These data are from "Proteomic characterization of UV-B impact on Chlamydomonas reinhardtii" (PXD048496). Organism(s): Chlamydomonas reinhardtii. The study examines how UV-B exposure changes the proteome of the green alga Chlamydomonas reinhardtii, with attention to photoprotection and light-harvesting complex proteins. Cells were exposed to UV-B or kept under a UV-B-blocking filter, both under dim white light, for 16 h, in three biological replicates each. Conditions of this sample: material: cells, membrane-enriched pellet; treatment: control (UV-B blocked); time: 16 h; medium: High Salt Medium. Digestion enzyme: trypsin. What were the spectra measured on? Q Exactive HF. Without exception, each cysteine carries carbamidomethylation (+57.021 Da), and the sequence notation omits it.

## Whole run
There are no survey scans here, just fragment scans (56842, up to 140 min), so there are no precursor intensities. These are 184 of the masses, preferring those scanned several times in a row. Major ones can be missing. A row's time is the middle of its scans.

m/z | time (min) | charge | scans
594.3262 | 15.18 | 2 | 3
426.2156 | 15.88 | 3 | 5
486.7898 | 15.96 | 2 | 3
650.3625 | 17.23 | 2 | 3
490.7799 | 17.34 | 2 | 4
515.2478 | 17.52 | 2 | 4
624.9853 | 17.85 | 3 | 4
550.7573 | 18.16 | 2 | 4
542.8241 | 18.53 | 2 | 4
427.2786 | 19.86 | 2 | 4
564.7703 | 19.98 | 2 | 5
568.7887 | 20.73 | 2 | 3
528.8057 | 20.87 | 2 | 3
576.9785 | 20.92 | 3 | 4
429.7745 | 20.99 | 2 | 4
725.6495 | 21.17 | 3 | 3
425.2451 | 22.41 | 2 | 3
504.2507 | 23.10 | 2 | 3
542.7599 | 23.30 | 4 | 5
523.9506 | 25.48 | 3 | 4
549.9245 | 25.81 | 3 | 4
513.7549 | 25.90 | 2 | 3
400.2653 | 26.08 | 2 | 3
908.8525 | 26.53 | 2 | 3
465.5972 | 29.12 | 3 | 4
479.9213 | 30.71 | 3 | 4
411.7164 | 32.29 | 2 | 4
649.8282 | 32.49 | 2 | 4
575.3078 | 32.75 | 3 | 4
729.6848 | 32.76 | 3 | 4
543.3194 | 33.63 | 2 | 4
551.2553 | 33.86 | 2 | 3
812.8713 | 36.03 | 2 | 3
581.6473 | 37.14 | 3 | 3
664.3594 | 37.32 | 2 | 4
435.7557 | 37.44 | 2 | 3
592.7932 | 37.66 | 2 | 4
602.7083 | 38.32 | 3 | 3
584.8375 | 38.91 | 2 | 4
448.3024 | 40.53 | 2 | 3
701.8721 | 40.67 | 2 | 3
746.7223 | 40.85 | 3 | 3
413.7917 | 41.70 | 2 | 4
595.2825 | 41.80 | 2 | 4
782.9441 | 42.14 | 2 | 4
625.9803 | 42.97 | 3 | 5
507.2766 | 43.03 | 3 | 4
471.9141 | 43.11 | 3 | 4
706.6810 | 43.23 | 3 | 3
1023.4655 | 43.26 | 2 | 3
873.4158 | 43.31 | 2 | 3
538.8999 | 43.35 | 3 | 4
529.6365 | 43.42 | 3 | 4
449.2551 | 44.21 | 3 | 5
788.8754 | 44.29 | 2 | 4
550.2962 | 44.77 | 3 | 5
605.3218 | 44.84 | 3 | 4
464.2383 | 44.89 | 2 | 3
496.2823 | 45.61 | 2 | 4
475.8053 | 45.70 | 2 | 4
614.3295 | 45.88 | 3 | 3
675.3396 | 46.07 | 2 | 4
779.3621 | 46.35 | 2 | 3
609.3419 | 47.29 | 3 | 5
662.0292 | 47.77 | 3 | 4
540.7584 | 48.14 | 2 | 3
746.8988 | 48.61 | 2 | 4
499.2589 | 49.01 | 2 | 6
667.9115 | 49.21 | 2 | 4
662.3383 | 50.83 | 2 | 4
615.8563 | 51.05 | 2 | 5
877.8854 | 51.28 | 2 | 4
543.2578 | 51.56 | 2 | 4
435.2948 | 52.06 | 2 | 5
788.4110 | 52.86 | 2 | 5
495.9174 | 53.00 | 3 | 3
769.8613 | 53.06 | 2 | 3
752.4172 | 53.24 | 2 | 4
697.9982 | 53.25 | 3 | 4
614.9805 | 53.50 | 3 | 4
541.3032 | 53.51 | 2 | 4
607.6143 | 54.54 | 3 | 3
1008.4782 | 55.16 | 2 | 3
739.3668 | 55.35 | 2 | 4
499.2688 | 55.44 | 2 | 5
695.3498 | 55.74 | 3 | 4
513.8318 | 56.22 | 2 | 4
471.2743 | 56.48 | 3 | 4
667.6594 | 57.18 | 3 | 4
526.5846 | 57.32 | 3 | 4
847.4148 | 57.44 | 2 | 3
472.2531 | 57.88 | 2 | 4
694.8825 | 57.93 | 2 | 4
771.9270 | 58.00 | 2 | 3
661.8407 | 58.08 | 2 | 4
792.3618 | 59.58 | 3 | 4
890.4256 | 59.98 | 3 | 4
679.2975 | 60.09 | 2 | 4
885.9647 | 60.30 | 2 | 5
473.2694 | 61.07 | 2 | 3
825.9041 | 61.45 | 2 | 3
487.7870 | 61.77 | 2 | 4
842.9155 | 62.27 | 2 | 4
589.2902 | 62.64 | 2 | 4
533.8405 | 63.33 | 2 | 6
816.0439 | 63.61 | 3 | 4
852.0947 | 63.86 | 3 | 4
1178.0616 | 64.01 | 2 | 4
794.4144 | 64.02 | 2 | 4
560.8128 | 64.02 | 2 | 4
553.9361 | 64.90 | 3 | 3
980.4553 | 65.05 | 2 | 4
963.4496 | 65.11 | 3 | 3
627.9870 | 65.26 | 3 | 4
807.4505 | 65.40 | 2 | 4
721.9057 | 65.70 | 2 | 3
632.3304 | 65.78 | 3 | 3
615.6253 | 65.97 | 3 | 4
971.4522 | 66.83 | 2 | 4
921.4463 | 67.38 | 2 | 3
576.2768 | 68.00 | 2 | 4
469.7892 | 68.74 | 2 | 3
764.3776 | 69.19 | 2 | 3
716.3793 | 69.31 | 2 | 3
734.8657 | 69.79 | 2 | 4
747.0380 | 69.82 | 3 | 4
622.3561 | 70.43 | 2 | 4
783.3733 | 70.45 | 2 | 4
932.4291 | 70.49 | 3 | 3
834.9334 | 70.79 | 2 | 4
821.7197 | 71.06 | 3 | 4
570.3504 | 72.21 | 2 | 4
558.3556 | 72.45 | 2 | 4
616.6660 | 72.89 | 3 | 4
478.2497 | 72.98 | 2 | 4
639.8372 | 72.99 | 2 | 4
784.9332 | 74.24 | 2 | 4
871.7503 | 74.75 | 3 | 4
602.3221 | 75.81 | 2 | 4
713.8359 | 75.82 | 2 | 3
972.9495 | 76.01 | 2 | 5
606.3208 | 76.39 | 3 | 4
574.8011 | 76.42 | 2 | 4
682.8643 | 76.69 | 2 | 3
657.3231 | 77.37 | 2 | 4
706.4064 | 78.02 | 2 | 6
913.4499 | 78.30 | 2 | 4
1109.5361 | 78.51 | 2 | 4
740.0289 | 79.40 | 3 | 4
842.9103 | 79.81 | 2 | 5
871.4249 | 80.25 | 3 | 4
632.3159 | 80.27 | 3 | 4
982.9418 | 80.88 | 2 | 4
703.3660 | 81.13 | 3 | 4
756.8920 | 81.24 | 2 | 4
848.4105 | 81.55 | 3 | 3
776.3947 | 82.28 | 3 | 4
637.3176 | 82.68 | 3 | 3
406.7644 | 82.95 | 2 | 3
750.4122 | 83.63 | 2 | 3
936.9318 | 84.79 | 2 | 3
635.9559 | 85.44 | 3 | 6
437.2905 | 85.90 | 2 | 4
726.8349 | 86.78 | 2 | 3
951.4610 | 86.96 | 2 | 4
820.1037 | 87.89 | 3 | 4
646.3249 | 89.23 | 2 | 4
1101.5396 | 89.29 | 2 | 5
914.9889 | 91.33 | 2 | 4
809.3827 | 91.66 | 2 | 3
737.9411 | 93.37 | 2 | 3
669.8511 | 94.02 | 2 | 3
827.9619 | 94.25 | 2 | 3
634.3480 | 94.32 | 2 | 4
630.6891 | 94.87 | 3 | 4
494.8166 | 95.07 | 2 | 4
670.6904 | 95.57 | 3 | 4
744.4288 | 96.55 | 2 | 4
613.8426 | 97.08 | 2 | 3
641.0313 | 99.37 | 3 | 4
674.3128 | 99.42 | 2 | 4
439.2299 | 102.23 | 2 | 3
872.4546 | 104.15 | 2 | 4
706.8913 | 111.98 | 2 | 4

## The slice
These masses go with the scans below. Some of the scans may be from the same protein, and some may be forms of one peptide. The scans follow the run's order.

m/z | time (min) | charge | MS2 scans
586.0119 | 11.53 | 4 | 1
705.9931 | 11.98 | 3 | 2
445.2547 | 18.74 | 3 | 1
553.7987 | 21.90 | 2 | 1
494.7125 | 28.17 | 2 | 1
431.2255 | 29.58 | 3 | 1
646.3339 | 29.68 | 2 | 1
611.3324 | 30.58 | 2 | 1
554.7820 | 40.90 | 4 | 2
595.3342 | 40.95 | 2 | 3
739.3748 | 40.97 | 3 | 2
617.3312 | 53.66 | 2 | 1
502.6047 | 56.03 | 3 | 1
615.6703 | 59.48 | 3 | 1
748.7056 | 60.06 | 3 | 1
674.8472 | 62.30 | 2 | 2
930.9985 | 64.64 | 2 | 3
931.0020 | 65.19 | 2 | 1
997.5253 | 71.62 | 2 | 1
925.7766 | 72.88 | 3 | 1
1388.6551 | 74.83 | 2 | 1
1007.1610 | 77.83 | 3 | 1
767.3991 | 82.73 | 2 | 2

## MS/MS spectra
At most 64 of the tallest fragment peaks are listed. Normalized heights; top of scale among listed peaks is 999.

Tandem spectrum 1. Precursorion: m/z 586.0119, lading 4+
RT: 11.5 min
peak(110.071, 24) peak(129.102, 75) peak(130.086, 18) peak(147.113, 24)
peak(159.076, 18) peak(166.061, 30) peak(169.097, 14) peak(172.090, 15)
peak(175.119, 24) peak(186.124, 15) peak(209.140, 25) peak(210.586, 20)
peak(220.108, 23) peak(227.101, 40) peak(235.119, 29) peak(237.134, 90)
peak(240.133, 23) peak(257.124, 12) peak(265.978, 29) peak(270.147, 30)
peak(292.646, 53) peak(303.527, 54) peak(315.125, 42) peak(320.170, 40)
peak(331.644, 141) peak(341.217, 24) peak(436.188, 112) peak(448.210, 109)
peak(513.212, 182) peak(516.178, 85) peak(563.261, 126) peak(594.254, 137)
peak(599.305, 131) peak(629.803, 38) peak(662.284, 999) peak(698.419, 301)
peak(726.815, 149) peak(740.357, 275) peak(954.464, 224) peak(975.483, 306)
First choice: VHM[Oxidation]EVTSAM[Oxidation]PHEAQVPECEK (prob. 90%)
Fragment assignments:
imm(H)	110.071
y1-H2O	129.102
y1-NH3	130.086
y1	147.113
int. SA	159.076
a2	209.140
int. PE	227.101
int. PH	235.119
b2	237.134
b3-CH4SO	320.170
y5++	331.644
y3	436.188
b4	513.212
int. PECE	516.178
int. PHEAQ	563.261
y5	662.284
b13++	726.815

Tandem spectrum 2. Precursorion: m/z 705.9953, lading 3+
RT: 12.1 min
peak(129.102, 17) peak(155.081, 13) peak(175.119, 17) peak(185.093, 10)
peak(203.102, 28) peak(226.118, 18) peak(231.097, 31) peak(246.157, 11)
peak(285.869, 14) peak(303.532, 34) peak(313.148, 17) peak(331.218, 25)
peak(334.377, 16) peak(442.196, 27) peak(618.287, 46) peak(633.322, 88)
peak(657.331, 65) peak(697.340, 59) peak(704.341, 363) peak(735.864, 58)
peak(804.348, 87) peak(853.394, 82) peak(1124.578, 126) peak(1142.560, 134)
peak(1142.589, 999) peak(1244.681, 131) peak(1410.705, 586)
First choice: GPASAAAADM[Oxidation]DPPSTVASGDRR (prob. 90%)
Fragment assignments:
b2	155.081
y1	175.119
b3	226.118
b4	313.148
y2	331.218
y11-H2O	1124.578
y11	1142.589

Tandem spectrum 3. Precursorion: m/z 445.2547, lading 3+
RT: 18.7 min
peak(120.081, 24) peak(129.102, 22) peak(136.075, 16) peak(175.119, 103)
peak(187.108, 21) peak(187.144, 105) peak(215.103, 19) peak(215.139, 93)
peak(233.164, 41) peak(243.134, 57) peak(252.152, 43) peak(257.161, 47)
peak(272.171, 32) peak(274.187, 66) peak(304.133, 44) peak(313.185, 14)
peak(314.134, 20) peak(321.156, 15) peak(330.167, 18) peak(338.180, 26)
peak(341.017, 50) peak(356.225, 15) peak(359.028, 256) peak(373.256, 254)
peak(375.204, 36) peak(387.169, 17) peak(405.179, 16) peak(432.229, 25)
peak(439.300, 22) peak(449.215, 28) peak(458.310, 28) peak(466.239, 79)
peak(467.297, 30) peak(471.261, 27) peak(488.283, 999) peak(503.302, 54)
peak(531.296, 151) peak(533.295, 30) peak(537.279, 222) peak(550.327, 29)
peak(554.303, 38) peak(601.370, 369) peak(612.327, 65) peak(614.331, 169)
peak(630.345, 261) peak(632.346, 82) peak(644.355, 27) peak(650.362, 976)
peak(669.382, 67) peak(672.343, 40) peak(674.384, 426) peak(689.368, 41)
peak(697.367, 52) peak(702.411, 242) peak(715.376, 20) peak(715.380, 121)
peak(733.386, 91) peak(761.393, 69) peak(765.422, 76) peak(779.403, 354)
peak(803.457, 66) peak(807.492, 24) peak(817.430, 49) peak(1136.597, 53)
First choice: KVM[Oxidation]GVTTLDVVR (prob. 99%)
Fragment assignments:
y1	175.119
int. DV-CO	187.108
int. TL-CO	187.144
int. DV	215.103
int. TL	215.139
y2-NH3	257.161
y2	274.187
int. VM[Oxidation]G	304.133
int. TLD	330.167
y3-NH3	356.225
y3	373.256
b3	375.204
int. M[Oxidation]GVT	405.179
b4	432.229
b5-CH4SO	467.297
y4-NH3	471.261
y4	488.283
a5	503.302
b5	531.296
y5	601.370
b6-H2O	614.331
b6	632.346
y6	702.411
b7-H2O	715.380
b7	733.386
y7	803.457

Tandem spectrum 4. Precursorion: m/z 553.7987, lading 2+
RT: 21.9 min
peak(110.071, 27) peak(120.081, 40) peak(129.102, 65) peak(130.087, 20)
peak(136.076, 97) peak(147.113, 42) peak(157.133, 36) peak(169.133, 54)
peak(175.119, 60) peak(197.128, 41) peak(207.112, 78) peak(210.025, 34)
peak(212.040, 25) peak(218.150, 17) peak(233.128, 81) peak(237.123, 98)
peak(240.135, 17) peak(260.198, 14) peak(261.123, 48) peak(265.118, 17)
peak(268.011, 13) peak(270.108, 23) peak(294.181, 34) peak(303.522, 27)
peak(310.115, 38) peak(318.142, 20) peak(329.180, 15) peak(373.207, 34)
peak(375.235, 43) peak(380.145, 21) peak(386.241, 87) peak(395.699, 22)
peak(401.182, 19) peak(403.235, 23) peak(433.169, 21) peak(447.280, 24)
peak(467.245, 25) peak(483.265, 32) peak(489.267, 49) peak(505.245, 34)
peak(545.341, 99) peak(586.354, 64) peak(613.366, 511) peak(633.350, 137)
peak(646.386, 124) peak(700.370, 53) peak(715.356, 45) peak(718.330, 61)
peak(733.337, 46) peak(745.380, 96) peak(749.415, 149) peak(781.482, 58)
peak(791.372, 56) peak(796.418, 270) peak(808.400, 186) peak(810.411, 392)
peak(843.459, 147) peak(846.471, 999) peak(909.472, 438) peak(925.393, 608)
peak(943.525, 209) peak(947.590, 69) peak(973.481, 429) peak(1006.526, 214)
First choice: YPPYLSPAAK (prob. 99%)
Fragment assignments:
y1-H2O	129.102
y1-NH3	130.087
imm(Y)	136.076
y1	147.113
y2	218.150
a2	233.128
int. PAA	240.135
b2	261.123
y4	386.241
y6	586.354
y7	749.415
y8	846.471
y9	943.525
Probable second peptide in the scan: TYDPGYTNTTAVISR, 3+, precursor 553.61. Ions: y1 175.119, b2 265.118, y3 375.235, b3 380.145, y5 545.341, y6 646.386

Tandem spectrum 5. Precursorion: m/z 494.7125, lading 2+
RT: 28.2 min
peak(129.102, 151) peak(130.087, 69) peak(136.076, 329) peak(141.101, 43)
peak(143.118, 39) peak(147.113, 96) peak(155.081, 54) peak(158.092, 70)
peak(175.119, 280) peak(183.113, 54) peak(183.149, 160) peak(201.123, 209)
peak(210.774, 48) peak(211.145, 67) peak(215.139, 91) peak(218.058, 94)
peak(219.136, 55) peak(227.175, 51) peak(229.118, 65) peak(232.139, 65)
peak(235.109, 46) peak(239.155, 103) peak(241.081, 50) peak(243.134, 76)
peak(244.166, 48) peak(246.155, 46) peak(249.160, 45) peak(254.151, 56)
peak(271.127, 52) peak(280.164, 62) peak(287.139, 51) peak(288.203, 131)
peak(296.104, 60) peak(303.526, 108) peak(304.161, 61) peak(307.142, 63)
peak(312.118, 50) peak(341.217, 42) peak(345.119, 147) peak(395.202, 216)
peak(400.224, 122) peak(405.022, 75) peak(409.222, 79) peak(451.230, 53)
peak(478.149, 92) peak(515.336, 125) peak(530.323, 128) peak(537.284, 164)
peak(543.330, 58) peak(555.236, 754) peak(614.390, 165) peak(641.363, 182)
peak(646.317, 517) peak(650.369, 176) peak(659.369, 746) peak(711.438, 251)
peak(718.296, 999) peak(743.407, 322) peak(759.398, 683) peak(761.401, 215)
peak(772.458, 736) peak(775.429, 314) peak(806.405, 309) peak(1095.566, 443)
First choice: no reliable match

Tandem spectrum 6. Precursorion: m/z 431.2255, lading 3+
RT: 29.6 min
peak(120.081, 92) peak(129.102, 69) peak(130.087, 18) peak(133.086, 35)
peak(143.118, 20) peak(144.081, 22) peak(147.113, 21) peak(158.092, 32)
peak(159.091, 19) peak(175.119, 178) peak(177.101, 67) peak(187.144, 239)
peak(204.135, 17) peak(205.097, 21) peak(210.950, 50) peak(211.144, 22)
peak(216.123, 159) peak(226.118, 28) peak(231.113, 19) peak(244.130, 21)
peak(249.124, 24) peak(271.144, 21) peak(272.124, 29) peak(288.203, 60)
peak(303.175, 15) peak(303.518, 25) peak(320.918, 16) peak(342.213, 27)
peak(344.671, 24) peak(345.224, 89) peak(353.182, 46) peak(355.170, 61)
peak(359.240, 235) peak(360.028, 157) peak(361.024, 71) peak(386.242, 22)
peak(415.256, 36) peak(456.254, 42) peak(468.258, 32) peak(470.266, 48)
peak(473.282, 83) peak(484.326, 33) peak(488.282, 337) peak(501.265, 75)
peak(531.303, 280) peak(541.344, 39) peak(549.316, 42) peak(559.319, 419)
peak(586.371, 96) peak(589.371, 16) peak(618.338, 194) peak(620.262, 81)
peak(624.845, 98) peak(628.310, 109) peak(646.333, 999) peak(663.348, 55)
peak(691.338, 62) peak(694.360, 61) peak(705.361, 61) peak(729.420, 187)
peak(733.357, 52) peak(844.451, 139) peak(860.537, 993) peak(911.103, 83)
First choice: GFDKDGLAEALR (prob. 99%)
Fragment assignments:
imm(F)	120.081
y1-NH3	158.092
y1	175.119
a2	177.101
b2	205.097
int. AEA	272.124
y2	288.203
y3-NH3	342.213
y3	359.240
y4	488.282
y5	559.319
b6	620.262
precursor++	646.333
a7	705.361
y7	729.420
b7	733.357
y8	844.451

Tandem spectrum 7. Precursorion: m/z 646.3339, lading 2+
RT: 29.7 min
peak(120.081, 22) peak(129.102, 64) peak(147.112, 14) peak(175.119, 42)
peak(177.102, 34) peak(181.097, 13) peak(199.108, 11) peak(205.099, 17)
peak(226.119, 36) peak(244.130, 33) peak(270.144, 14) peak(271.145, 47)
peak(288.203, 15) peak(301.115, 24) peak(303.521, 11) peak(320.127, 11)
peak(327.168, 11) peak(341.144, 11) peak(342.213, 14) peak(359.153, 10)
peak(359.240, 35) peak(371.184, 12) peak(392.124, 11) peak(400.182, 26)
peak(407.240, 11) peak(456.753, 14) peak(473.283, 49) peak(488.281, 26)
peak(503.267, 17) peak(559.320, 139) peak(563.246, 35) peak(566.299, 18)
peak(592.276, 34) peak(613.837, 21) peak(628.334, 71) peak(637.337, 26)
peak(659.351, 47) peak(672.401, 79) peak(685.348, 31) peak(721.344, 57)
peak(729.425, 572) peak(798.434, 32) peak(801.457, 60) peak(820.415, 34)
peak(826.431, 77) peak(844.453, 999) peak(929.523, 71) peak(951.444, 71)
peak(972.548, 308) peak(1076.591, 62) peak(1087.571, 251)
Same neutral mass as scan 6, at another charge and at about the same time. Recurring here: that scan's b2, y1, y2, y3, y4, y5, y7 and y8.
First choice: GFDKDGLAEALR (prob. 99%)
Fragment assignments:
imm(F)	120.081
y1	175.119
a2	177.102
b2	205.099
int. DK	244.130
y2	288.203
b3	320.127
y3-NH3	342.213
int. DKD	359.153
y3	359.240
y4	488.281
y5	559.320
b5	563.246
precursor-H2O++	637.337
y6	672.401
y7	729.425
y8	844.453
y9	972.548
y10	1087.571

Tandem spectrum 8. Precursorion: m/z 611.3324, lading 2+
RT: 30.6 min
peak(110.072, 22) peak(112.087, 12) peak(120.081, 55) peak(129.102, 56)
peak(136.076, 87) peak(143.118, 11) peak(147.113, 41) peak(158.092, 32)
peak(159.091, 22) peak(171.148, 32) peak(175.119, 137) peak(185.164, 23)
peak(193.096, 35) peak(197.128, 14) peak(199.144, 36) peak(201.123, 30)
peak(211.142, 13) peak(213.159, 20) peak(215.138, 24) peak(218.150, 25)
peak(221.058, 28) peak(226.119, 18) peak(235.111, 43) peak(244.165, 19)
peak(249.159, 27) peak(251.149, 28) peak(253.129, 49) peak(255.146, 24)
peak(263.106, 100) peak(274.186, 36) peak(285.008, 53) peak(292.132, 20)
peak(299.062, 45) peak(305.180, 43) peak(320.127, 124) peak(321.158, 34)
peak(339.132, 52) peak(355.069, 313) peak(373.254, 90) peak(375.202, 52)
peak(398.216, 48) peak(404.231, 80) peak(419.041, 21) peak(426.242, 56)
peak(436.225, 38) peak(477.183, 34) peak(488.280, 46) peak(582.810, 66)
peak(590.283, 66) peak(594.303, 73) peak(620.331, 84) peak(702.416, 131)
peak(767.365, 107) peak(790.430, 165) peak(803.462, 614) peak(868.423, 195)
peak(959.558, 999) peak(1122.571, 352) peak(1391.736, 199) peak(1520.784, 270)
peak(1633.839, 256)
Against scan 3, this peptide measures about 112.09 Da lighter. Recurring here: scan 3's y1, y2, y3, y4, y6 and y7. Moved by the same mass: scan 3's b3 to 263.106 (b2 here).
First choice: VM[Dioxidation]GVTTLDVVR (prob. 90%)
Fragment assignments:
imm(R-NH3)	112.087
y1-NH3	158.092
int. VV-CO	171.148
y1	175.119
int. TL-H2O	197.128
int. VV	199.144
int. VT	201.123
int. TL	215.138
int. M[Dioxidation]G	221.058
a2	235.111
b2	263.106
y2	274.186
a3	292.132
b3	320.127
y3	373.254
y4	488.280
y6	702.416
y7	803.462
y9	959.558
y10	1122.571

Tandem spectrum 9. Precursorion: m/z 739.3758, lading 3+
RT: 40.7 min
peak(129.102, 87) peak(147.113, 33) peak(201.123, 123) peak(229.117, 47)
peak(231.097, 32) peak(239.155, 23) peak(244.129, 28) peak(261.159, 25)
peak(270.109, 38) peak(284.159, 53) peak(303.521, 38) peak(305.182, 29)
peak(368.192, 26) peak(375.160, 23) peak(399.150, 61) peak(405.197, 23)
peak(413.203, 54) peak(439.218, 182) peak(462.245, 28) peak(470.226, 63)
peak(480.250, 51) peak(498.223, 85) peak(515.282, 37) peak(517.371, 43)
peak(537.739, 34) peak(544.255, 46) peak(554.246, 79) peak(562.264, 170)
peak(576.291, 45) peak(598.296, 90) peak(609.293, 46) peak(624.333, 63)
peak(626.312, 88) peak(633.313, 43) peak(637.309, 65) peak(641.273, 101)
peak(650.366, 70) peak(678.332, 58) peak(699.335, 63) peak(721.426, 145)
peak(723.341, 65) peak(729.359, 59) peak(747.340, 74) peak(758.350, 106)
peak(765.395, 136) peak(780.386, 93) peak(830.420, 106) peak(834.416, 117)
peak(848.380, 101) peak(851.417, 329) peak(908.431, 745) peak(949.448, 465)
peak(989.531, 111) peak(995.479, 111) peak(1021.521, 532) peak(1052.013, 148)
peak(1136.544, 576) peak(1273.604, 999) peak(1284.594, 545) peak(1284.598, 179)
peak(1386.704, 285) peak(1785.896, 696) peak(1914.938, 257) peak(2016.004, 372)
First choice: LSTEGVDKIHDLGPLSDYEK (prob. 99%)
Fragment assignments:
y1-H2O	129.102
y1	147.113
b2	201.123
int. DL	229.117
int. TE	231.097
int. DK	244.129
b3-H2O	284.159
b4-H2O	413.203
y3	439.218
b5-H2O	470.226
y4	554.246
b11++	598.296
y11++	637.309
y5	641.273
b8	830.420
y7	851.417
y8	908.431
y17-NH3++	949.448
y9	1021.521
y19++	1052.013
y10	1136.544
y11	1273.604
y12	1386.704
y16	1785.896
y17	1914.938
y18	2016.004

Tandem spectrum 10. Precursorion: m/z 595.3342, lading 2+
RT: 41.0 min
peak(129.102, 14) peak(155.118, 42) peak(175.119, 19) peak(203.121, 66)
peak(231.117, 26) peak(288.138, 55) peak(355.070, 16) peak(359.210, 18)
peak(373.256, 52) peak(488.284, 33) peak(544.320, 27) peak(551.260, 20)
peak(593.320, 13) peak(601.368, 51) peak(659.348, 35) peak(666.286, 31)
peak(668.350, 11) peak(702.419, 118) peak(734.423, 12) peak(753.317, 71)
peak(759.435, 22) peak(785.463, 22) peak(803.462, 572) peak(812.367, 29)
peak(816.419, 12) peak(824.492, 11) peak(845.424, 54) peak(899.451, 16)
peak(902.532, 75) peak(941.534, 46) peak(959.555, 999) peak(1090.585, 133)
Relative to scan 8, the neutral mass is about 32.00 Da lighter. Recurring here: that scan's y1, y3, y4, y6, y7 and y9. Shifted by that mass: that scan's b2 to 231.117, b3 to 288.138, y10 to 1090.585.
First choice: VMGVTTLDVVR (prob. 99%)
Fragment assignments:
y1	175.119
a2	203.121
b2	231.117
b3	288.138
y3	373.256
y4	488.284
y5	601.368
y6	702.419
y7	803.462
y8	902.532
y9	959.555
y10	1090.585

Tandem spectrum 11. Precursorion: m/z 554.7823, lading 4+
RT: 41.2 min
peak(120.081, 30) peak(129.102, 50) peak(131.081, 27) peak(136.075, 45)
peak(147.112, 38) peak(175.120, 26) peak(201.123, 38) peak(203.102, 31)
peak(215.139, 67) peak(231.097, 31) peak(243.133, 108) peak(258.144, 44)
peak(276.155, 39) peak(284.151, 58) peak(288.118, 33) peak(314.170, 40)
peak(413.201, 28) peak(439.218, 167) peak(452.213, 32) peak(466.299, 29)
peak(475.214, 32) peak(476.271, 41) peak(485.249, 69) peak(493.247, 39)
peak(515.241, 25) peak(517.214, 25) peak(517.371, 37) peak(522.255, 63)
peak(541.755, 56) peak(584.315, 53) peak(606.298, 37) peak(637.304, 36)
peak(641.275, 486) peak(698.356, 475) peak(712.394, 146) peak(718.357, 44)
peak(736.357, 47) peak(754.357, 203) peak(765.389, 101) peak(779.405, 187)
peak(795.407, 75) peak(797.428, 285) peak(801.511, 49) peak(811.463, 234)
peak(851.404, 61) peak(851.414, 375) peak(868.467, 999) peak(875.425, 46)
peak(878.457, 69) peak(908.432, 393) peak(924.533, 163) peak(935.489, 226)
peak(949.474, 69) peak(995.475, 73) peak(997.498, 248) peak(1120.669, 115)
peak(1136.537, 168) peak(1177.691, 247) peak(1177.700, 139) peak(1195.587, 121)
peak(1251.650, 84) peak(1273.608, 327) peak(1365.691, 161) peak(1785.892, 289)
Same neutral mass as scan 9, at another charge and at about the same time. Recurring here: scan 9's y3, y5, y7, y8, y10, y11, y11++ and y16.
First choice: LSTEGVDKIHDLGPLSDYEK (prob. 99%)
Fragment assignments:
y1-H2O	129.102
imm(Y)	136.075
y1	147.112
b2	201.123
y2-H2O	258.144
y2	276.155
int. TEG	288.118
b4-H2O	413.201
y3	439.218
y11++	637.304
y5	641.275
y6-H2O	736.357
y6	754.357
b15-H2O++	779.405
y7	851.414
y8	908.432
y10	1136.537
b11	1195.587
y11	1273.608
b13	1365.691
y16	1785.892

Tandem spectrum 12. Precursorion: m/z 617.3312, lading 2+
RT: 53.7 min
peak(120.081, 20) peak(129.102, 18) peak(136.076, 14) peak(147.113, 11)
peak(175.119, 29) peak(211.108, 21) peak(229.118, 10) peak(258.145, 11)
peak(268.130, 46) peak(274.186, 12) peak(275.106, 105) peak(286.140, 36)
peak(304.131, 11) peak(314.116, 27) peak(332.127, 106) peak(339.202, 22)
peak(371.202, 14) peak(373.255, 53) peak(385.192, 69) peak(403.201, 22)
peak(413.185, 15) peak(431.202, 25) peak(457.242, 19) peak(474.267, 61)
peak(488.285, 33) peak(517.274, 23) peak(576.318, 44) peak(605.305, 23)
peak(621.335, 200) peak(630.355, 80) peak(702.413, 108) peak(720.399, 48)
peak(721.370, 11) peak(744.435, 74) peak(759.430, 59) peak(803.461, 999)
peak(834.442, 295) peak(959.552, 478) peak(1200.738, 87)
Against scan 10, this peptide measures about 43.99 Da heavier. Recurring here: that scan's y1, y3, y4, y6, y7 and y9. Moved by the same mass: scan 10's b2 to 275.106, b3 to 332.127.
First choice: [Formyl]-VM[Oxidation]GVTTLDVVR (prob. 85%)
Fragment assignments:
y1	175.119
b2-CH4SO	211.108
int. LD	229.118
int. GVT	258.145
b3-CH4SO	268.130
y2	274.186
b2	275.106
a3	304.131
b3-H2O	314.116
b3	332.127
y3	373.255
b4-H2O	413.185
y4	488.285
y6	702.413
y7	803.461
y9	959.552

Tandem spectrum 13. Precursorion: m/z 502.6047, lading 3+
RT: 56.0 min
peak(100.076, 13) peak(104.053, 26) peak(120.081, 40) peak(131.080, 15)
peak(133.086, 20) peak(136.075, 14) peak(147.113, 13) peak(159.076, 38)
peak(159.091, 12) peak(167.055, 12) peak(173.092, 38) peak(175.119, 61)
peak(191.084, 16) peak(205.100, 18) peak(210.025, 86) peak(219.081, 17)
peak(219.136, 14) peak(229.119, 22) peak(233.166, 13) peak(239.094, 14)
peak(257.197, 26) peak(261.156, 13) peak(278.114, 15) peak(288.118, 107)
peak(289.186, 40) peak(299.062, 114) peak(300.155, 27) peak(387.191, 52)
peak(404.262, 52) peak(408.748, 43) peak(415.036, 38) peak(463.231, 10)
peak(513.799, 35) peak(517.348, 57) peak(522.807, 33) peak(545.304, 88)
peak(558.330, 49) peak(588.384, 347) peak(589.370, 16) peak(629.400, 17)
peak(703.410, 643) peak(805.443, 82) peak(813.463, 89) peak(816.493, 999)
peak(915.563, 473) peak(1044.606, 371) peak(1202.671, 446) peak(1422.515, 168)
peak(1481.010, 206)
First choice: ATMSAEVLDALTKR (prob. 99%)
Fragment assignments:
imm(M)	104.053
int. SA	159.076
b2	173.092
y1	175.119
int. MS-CO	191.084
int. MS	219.081
int. EV	229.119
int. SAE	288.118
int. AEV	300.155
int. SAEV	387.191
y3	404.262
y7++	408.748
y9-H2O++	513.799
y4	517.348
y9++	522.807
y10++	558.330
y5	588.384
y6	703.410
y7	816.493
y8	915.563
y9	1044.606
y11	1202.671

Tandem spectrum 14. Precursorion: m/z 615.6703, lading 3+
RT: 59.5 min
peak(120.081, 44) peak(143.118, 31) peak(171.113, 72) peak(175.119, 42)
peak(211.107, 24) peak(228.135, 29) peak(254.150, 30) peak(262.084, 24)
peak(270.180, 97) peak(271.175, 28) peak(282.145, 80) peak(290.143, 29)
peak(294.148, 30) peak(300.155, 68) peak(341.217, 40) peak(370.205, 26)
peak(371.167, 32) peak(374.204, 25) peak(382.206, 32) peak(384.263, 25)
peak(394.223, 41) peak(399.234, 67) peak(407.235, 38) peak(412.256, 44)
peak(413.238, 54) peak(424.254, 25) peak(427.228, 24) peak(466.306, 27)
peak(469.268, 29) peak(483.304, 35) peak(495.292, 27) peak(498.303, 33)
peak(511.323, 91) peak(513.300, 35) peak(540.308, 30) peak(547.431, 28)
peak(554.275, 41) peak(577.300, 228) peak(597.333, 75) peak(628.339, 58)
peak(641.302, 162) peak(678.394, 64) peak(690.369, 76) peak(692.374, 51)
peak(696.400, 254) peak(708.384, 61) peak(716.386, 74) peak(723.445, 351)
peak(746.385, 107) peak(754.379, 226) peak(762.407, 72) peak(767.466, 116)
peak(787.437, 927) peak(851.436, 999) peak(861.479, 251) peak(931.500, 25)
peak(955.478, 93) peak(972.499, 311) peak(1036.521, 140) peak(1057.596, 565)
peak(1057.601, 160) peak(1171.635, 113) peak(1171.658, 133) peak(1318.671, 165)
First choice: VAVLGAAGGIGQPLSM[Oxidation]LM[Oxidation]K (prob. 99%)
Fragment assignments:
a2	143.118
b2	171.113
int. GGI	228.135
b3	270.180
y2	294.148
int. AVLG	341.217
y3	407.235
b6	511.323
y4	554.275
y5-CH4SO	577.300
y5	641.302
b9-H2O	678.394
b9	696.400
y6	754.379
y7-CH4SO	787.437
y7	851.436
y9	1036.521

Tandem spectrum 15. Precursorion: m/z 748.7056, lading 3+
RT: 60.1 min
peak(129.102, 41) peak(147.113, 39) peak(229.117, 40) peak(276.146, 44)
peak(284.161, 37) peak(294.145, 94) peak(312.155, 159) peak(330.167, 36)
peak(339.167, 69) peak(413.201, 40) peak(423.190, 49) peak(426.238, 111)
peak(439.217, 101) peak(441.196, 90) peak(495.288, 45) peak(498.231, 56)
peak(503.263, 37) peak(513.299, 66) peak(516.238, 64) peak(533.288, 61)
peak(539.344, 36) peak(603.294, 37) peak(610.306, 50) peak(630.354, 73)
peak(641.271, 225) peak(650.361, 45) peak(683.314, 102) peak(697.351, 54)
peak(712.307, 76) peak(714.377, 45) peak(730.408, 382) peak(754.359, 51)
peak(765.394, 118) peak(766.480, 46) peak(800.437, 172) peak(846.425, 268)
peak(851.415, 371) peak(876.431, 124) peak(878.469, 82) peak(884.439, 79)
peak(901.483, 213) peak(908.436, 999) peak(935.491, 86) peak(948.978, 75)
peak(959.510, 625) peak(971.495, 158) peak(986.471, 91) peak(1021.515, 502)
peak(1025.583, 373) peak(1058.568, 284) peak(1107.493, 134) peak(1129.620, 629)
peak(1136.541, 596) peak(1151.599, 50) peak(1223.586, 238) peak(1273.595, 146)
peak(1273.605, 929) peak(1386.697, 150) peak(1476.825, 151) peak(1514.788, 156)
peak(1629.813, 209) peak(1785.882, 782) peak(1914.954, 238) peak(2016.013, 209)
Relative to scan 9, this peptide measures about 27.99 Da heavier. Shared peaks include that scan's y8, y9, y10, y11, y12, y16, y17 and y18. Moved by the same mass: scan 9's b2 to 229.117.
First choice: [Formyl]-LSTEGVDKIHDLGPLSDYEK (prob. 85%)
Fragment assignments:
y1-H2O	129.102
y1	147.113
b2	229.117
b3-H2O	312.155
b3	330.167
int. PLSD	413.201
y3	439.217
b4-H2O	441.196
b5	516.238
b11-H2O++	603.294
y5	641.271
b13++	697.351
b7-H2O	712.307
y6	754.359
y7	851.415
y16-H2O++	884.439
y8	908.436
y17-H2O++	948.978
b9	971.495
y9	1021.515
y10	1136.541
b11	1223.586
y11	1273.605
y12	1386.697
y13	1514.788
y14	1629.813
y16	1785.882
y17	1914.954
y18	2016.013

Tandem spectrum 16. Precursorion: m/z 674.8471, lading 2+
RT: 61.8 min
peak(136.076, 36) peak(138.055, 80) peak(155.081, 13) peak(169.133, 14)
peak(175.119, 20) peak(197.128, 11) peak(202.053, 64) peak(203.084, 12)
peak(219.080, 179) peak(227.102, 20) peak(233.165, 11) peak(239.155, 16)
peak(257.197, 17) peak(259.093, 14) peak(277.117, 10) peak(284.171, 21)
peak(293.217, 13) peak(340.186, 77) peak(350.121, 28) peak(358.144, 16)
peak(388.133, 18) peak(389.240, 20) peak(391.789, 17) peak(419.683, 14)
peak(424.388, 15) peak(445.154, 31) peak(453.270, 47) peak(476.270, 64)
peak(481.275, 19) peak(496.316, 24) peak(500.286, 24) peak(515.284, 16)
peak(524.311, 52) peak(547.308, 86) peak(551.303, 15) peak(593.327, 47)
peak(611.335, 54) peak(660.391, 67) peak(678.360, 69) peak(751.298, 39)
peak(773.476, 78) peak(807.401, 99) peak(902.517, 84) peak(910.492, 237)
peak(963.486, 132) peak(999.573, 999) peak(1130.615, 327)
First choice: AM[Oxidation]MPELLASIEK (prob. 99%)
Fragment assignments:
b2-CH4SO	155.081
b2	219.080
int. PE	227.102
int. PEL	340.186
b3	350.121
int. MPE	358.144
y3	389.240
int. PELL	453.270
y4	476.270
y9++	500.286
int. PELLA	524.311
y5	547.308
int. PELLAS	611.335
y6	660.391
y7	773.476
y8	902.517
y9	999.573
y10	1130.615

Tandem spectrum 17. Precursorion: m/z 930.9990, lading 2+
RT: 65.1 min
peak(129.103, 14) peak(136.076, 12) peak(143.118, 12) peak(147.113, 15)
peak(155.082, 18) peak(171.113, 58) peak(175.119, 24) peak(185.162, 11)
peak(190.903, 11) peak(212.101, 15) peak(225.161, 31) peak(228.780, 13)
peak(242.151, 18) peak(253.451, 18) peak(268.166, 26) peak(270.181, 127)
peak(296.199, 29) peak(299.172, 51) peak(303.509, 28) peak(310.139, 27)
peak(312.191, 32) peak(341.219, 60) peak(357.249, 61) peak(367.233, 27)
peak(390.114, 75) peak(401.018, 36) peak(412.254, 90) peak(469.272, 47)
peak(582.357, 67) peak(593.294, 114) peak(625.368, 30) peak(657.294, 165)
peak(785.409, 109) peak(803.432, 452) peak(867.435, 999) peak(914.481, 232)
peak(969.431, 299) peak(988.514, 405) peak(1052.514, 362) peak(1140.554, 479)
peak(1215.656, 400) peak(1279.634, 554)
First choice: VAVLGAAGGIGQPLSM[Oxidation]LM[Dioxidation]K (prob. 35%)
Fragment assignments:
y1-H2O	129.103
a2	143.118
y1	147.113
b2	171.113
int. LGA	242.151
b3	270.181
int. IGQ	299.172
y2	310.139
int. AVLG	341.219
b7	582.357
y5-CH4SO	593.294
y5	657.294
y7-CH4SO	803.432
y7	867.435
y9-CH4SO	988.514
y9	1052.514
y12	1279.634

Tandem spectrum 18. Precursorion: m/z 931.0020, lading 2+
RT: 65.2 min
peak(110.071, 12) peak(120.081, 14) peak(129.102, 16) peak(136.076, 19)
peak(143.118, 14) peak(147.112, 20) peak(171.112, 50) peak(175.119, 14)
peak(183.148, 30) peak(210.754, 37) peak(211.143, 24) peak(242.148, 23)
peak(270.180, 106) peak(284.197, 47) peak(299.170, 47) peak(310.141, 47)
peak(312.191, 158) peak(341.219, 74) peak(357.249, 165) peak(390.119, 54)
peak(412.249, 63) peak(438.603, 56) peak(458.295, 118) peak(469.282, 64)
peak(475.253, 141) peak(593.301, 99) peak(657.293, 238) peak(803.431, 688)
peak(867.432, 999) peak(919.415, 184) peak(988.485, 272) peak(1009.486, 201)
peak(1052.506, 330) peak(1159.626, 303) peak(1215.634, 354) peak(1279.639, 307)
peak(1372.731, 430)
First choice: VAVLGAAGGIGQPLSM[Oxidation]LM[Dioxidation]K (prob. 40%)
Fragment assignments:
y1-H2O	129.102
a2	143.118
y1	147.112
b2	171.112
int. LGA	242.148
b3	270.180
int. AVL	284.197
int. IGQ	299.170
y2	310.141
int. AVLG	341.219
y5	657.293
y7-CH4SO	803.431
y7	867.432
y9	1052.506
y12-CH4SO	1215.634
y12	1279.639

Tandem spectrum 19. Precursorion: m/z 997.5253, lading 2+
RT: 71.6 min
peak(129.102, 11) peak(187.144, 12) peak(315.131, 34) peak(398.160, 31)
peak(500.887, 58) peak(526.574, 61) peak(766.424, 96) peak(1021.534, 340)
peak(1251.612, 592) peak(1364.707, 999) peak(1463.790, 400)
First choice: EANTLVLTEGTVLGGGAFSR selected as M+2 (prob. 90%)
Fragment assignments:
b3	315.131
b4-H2O	398.160
y11	1021.534
y13	1251.612
y14	1364.707
y15	1463.790

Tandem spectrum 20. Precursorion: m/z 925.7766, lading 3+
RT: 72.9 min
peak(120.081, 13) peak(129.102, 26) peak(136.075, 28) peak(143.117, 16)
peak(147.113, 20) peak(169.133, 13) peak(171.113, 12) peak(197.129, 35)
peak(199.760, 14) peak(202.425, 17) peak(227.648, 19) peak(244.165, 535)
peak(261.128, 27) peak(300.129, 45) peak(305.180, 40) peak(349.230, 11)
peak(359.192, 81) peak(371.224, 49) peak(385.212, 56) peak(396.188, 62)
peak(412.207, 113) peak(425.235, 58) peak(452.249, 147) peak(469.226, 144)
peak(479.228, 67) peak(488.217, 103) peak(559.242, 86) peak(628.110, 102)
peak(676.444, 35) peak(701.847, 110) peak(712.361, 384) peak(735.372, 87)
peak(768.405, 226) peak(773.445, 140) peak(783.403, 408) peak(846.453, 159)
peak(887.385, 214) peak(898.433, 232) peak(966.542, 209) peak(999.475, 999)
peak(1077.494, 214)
First choice: GLNGAPVVECTYVESTVTDAPYFASK (prob. 90%)
Fragment assignments:
imm(F)	120.081
y1-H2O	129.102
imm(Y)	136.075
a2	143.117
y1	147.113
int. PV-CO	169.133
b2	171.113
int. PV	197.129
y3	305.180
b5-NH3	396.188
y4	452.249
int. APYF	479.228
int. VVEC	488.217
y6	712.361
y7	783.403
y8	898.433
y9	999.475

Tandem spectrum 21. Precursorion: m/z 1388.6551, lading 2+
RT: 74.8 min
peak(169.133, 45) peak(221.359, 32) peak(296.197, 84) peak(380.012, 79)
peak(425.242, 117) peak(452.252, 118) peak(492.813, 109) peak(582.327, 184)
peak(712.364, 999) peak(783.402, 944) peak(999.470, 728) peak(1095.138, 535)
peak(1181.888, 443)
Against scan 20, this peptide measures about 0.99 Da heavier. The peaks in common include that scan's y4, y6, y7 and y9.
First choice: GLN[Deamidated]GAPVVECTYVESTVTDAPYFASK (prob. 60%)
Fragment assignments:
int. PVV	296.197
int. PVVE	425.242
y4	452.252
y6	712.364
y7	783.402
y9	999.470

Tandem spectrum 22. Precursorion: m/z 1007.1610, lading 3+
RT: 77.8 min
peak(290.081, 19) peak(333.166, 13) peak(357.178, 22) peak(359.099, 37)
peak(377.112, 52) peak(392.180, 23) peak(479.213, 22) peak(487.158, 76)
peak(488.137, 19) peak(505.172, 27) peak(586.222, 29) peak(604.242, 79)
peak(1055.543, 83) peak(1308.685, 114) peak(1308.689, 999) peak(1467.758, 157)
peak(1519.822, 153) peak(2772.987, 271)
First choice: [Formyl]-M[Oxidation]NSQVSSLSLYDIAGTPGVAADVSHINTK (prob. 40%)
Fragment assignments:
b2	290.081
int. DIAG	357.178
b3-H2O	359.099
b3	377.112
int. LYD	392.180
int. SLYD	479.213
b4-H2O	487.158
b4	505.172
b5-H2O	586.222
b5	604.242
y10	1055.543
y13	1308.689

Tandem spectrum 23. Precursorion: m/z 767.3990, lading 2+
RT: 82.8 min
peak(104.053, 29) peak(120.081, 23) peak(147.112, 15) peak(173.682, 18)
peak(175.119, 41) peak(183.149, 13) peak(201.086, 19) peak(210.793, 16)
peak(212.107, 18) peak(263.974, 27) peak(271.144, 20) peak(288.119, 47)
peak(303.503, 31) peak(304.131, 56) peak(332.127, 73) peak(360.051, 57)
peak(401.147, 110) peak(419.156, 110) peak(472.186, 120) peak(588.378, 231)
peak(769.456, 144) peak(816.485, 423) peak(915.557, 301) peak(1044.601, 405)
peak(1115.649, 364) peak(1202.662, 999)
Against scan 13, the neutral mass is about 27.99 Da heavier. The peaks in common include that scan's y1, y5, y7, y8, y9 and y11. Shifted by that mass: that scan's b2 to 201.086.
First choice: [Formyl]-ATMSAEVLDALTKR (prob. 85%)
Fragment assignments:
imm(M)	104.053
y1	175.119
b2	201.086
int. SAE	288.119
a3	304.131
b3	332.127
b4-H2O	401.147
b4	419.156
b5-H2O	472.186
y5	588.378
y7	816.485
y8	915.557
y9	1044.601
y10	1115.649
y11	1202.662

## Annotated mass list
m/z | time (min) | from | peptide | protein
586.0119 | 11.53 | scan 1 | VHM[Oxidation]EVTSAM[Oxidation]PHEAQVPECEK | Apple domain-containing protein (A0A2K3DEP4)
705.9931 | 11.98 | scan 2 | GPASAAAADM[Oxidation]DPPSTVASGDRR | ribonuclease Z (A0A2K3E7B1)
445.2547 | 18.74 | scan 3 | KVM[Oxidation]GVTTLDVVR | Malate dehydrogenase, mitochondrial (Q42686)
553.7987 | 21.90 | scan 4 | YPPYLSPAAK | CL-PK2
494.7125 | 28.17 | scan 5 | unknown | -
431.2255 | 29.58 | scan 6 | GFDKDGLAEALR | Malate dehydrogenase, mitochondrial (Q42686)
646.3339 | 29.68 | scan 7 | GFDKDGLAEALR | Malate dehydrogenase, mitochondrial (Q42686)
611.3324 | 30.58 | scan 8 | VM[Dioxidation]GVTTLDVVR | Malate dehydrogenase, mitochondrial (Q42686)
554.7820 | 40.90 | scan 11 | LSTEGVDKIHDLGPLSDYEK | Malate dehydrogenase, mitochondrial (Q42686)
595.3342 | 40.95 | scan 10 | VMGVTTLDVVR | Malate dehydrogenase, mitochondrial (Q42686)
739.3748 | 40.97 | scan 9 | LSTEGVDKIHDLGPLSDYEK | Malate dehydrogenase, mitochondrial (Q42686)
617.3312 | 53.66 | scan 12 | [Formyl]-VM[Oxidation]GVTTLDVVR | Malate dehydrogenase, mitochondrial (Q42686)
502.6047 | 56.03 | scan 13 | ATMSAEVLDALTKR | Malate dehydrogenase, mitochondrial (Q42686)
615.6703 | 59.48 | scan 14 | VAVLGAAGGIGQPLSM[Oxidation]LM[Oxidation]K | Malate dehydrogenase, mitochondrial (Q42686)
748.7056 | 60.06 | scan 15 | [Formyl]-LSTEGVDKIHDLGPLSDYEK | Malate dehydrogenase, mitochondrial (Q42686)
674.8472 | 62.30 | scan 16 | AM[Oxidation]MPELLASIEK | Malate dehydrogenase, mitochondrial (Q42686)
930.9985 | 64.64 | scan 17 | VAVLGAAGGIGQPLSM[Oxidation]LM[Dioxidation]K (only a guess) | Malate dehydrogenase, mitochondrial (Q42686), if the peptide is right
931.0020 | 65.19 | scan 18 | VAVLGAAGGIGQPLSM[Oxidation]LM[Dioxidation]K (only a guess) | Malate dehydrogenase, mitochondrial (Q42686), if the peptide is right
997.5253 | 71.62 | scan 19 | EANTLVLTEGTVLGGGAFSR selected as M+2 | CL-PK2
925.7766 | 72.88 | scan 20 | GLNGAPVVECTYVESTVTDAPYFASK | Malate dehydrogenase, mitochondrial (Q42686)
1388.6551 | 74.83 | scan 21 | GLN[Deamidated]GAPVVECTYVESTVTDAPYFASK (uncertain) | Malate dehydrogenase, mitochondrial (Q42686), if the peptide is right
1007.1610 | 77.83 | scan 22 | [Formyl]-M[Oxidation]NSQVSSLSLYDIAGTPGVAADVSHINTK (only a guess) | Malate dehydrogenase, mitochondrial (Q42686), if the peptide is right
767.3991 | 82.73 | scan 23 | [Formyl]-ATMSAEVLDALTKR | Malate dehydrogenase, mitochondrial (Q42686)

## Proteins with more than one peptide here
- Scans 3, 6, 7, 8, 9, 10, 11, 12, 13, 14, 15, 16, 20 and 23: 8 peptides of Malate dehydrogenase, mitochondrial (Q42686). These scans cover residues 65-83, 117-128, 202-213, 253-266, 302-327, 330-349 and 354-365 of its 373 residues. Scans 17, 18, 21 and 22 may belong here too.
- Scans 4 and 19: 2 peptides of cGMP-dependent protein kinase (CL-PK2, Q9FXQ0). These scans cover residues 368-387 and 618-627 of its 718 residues.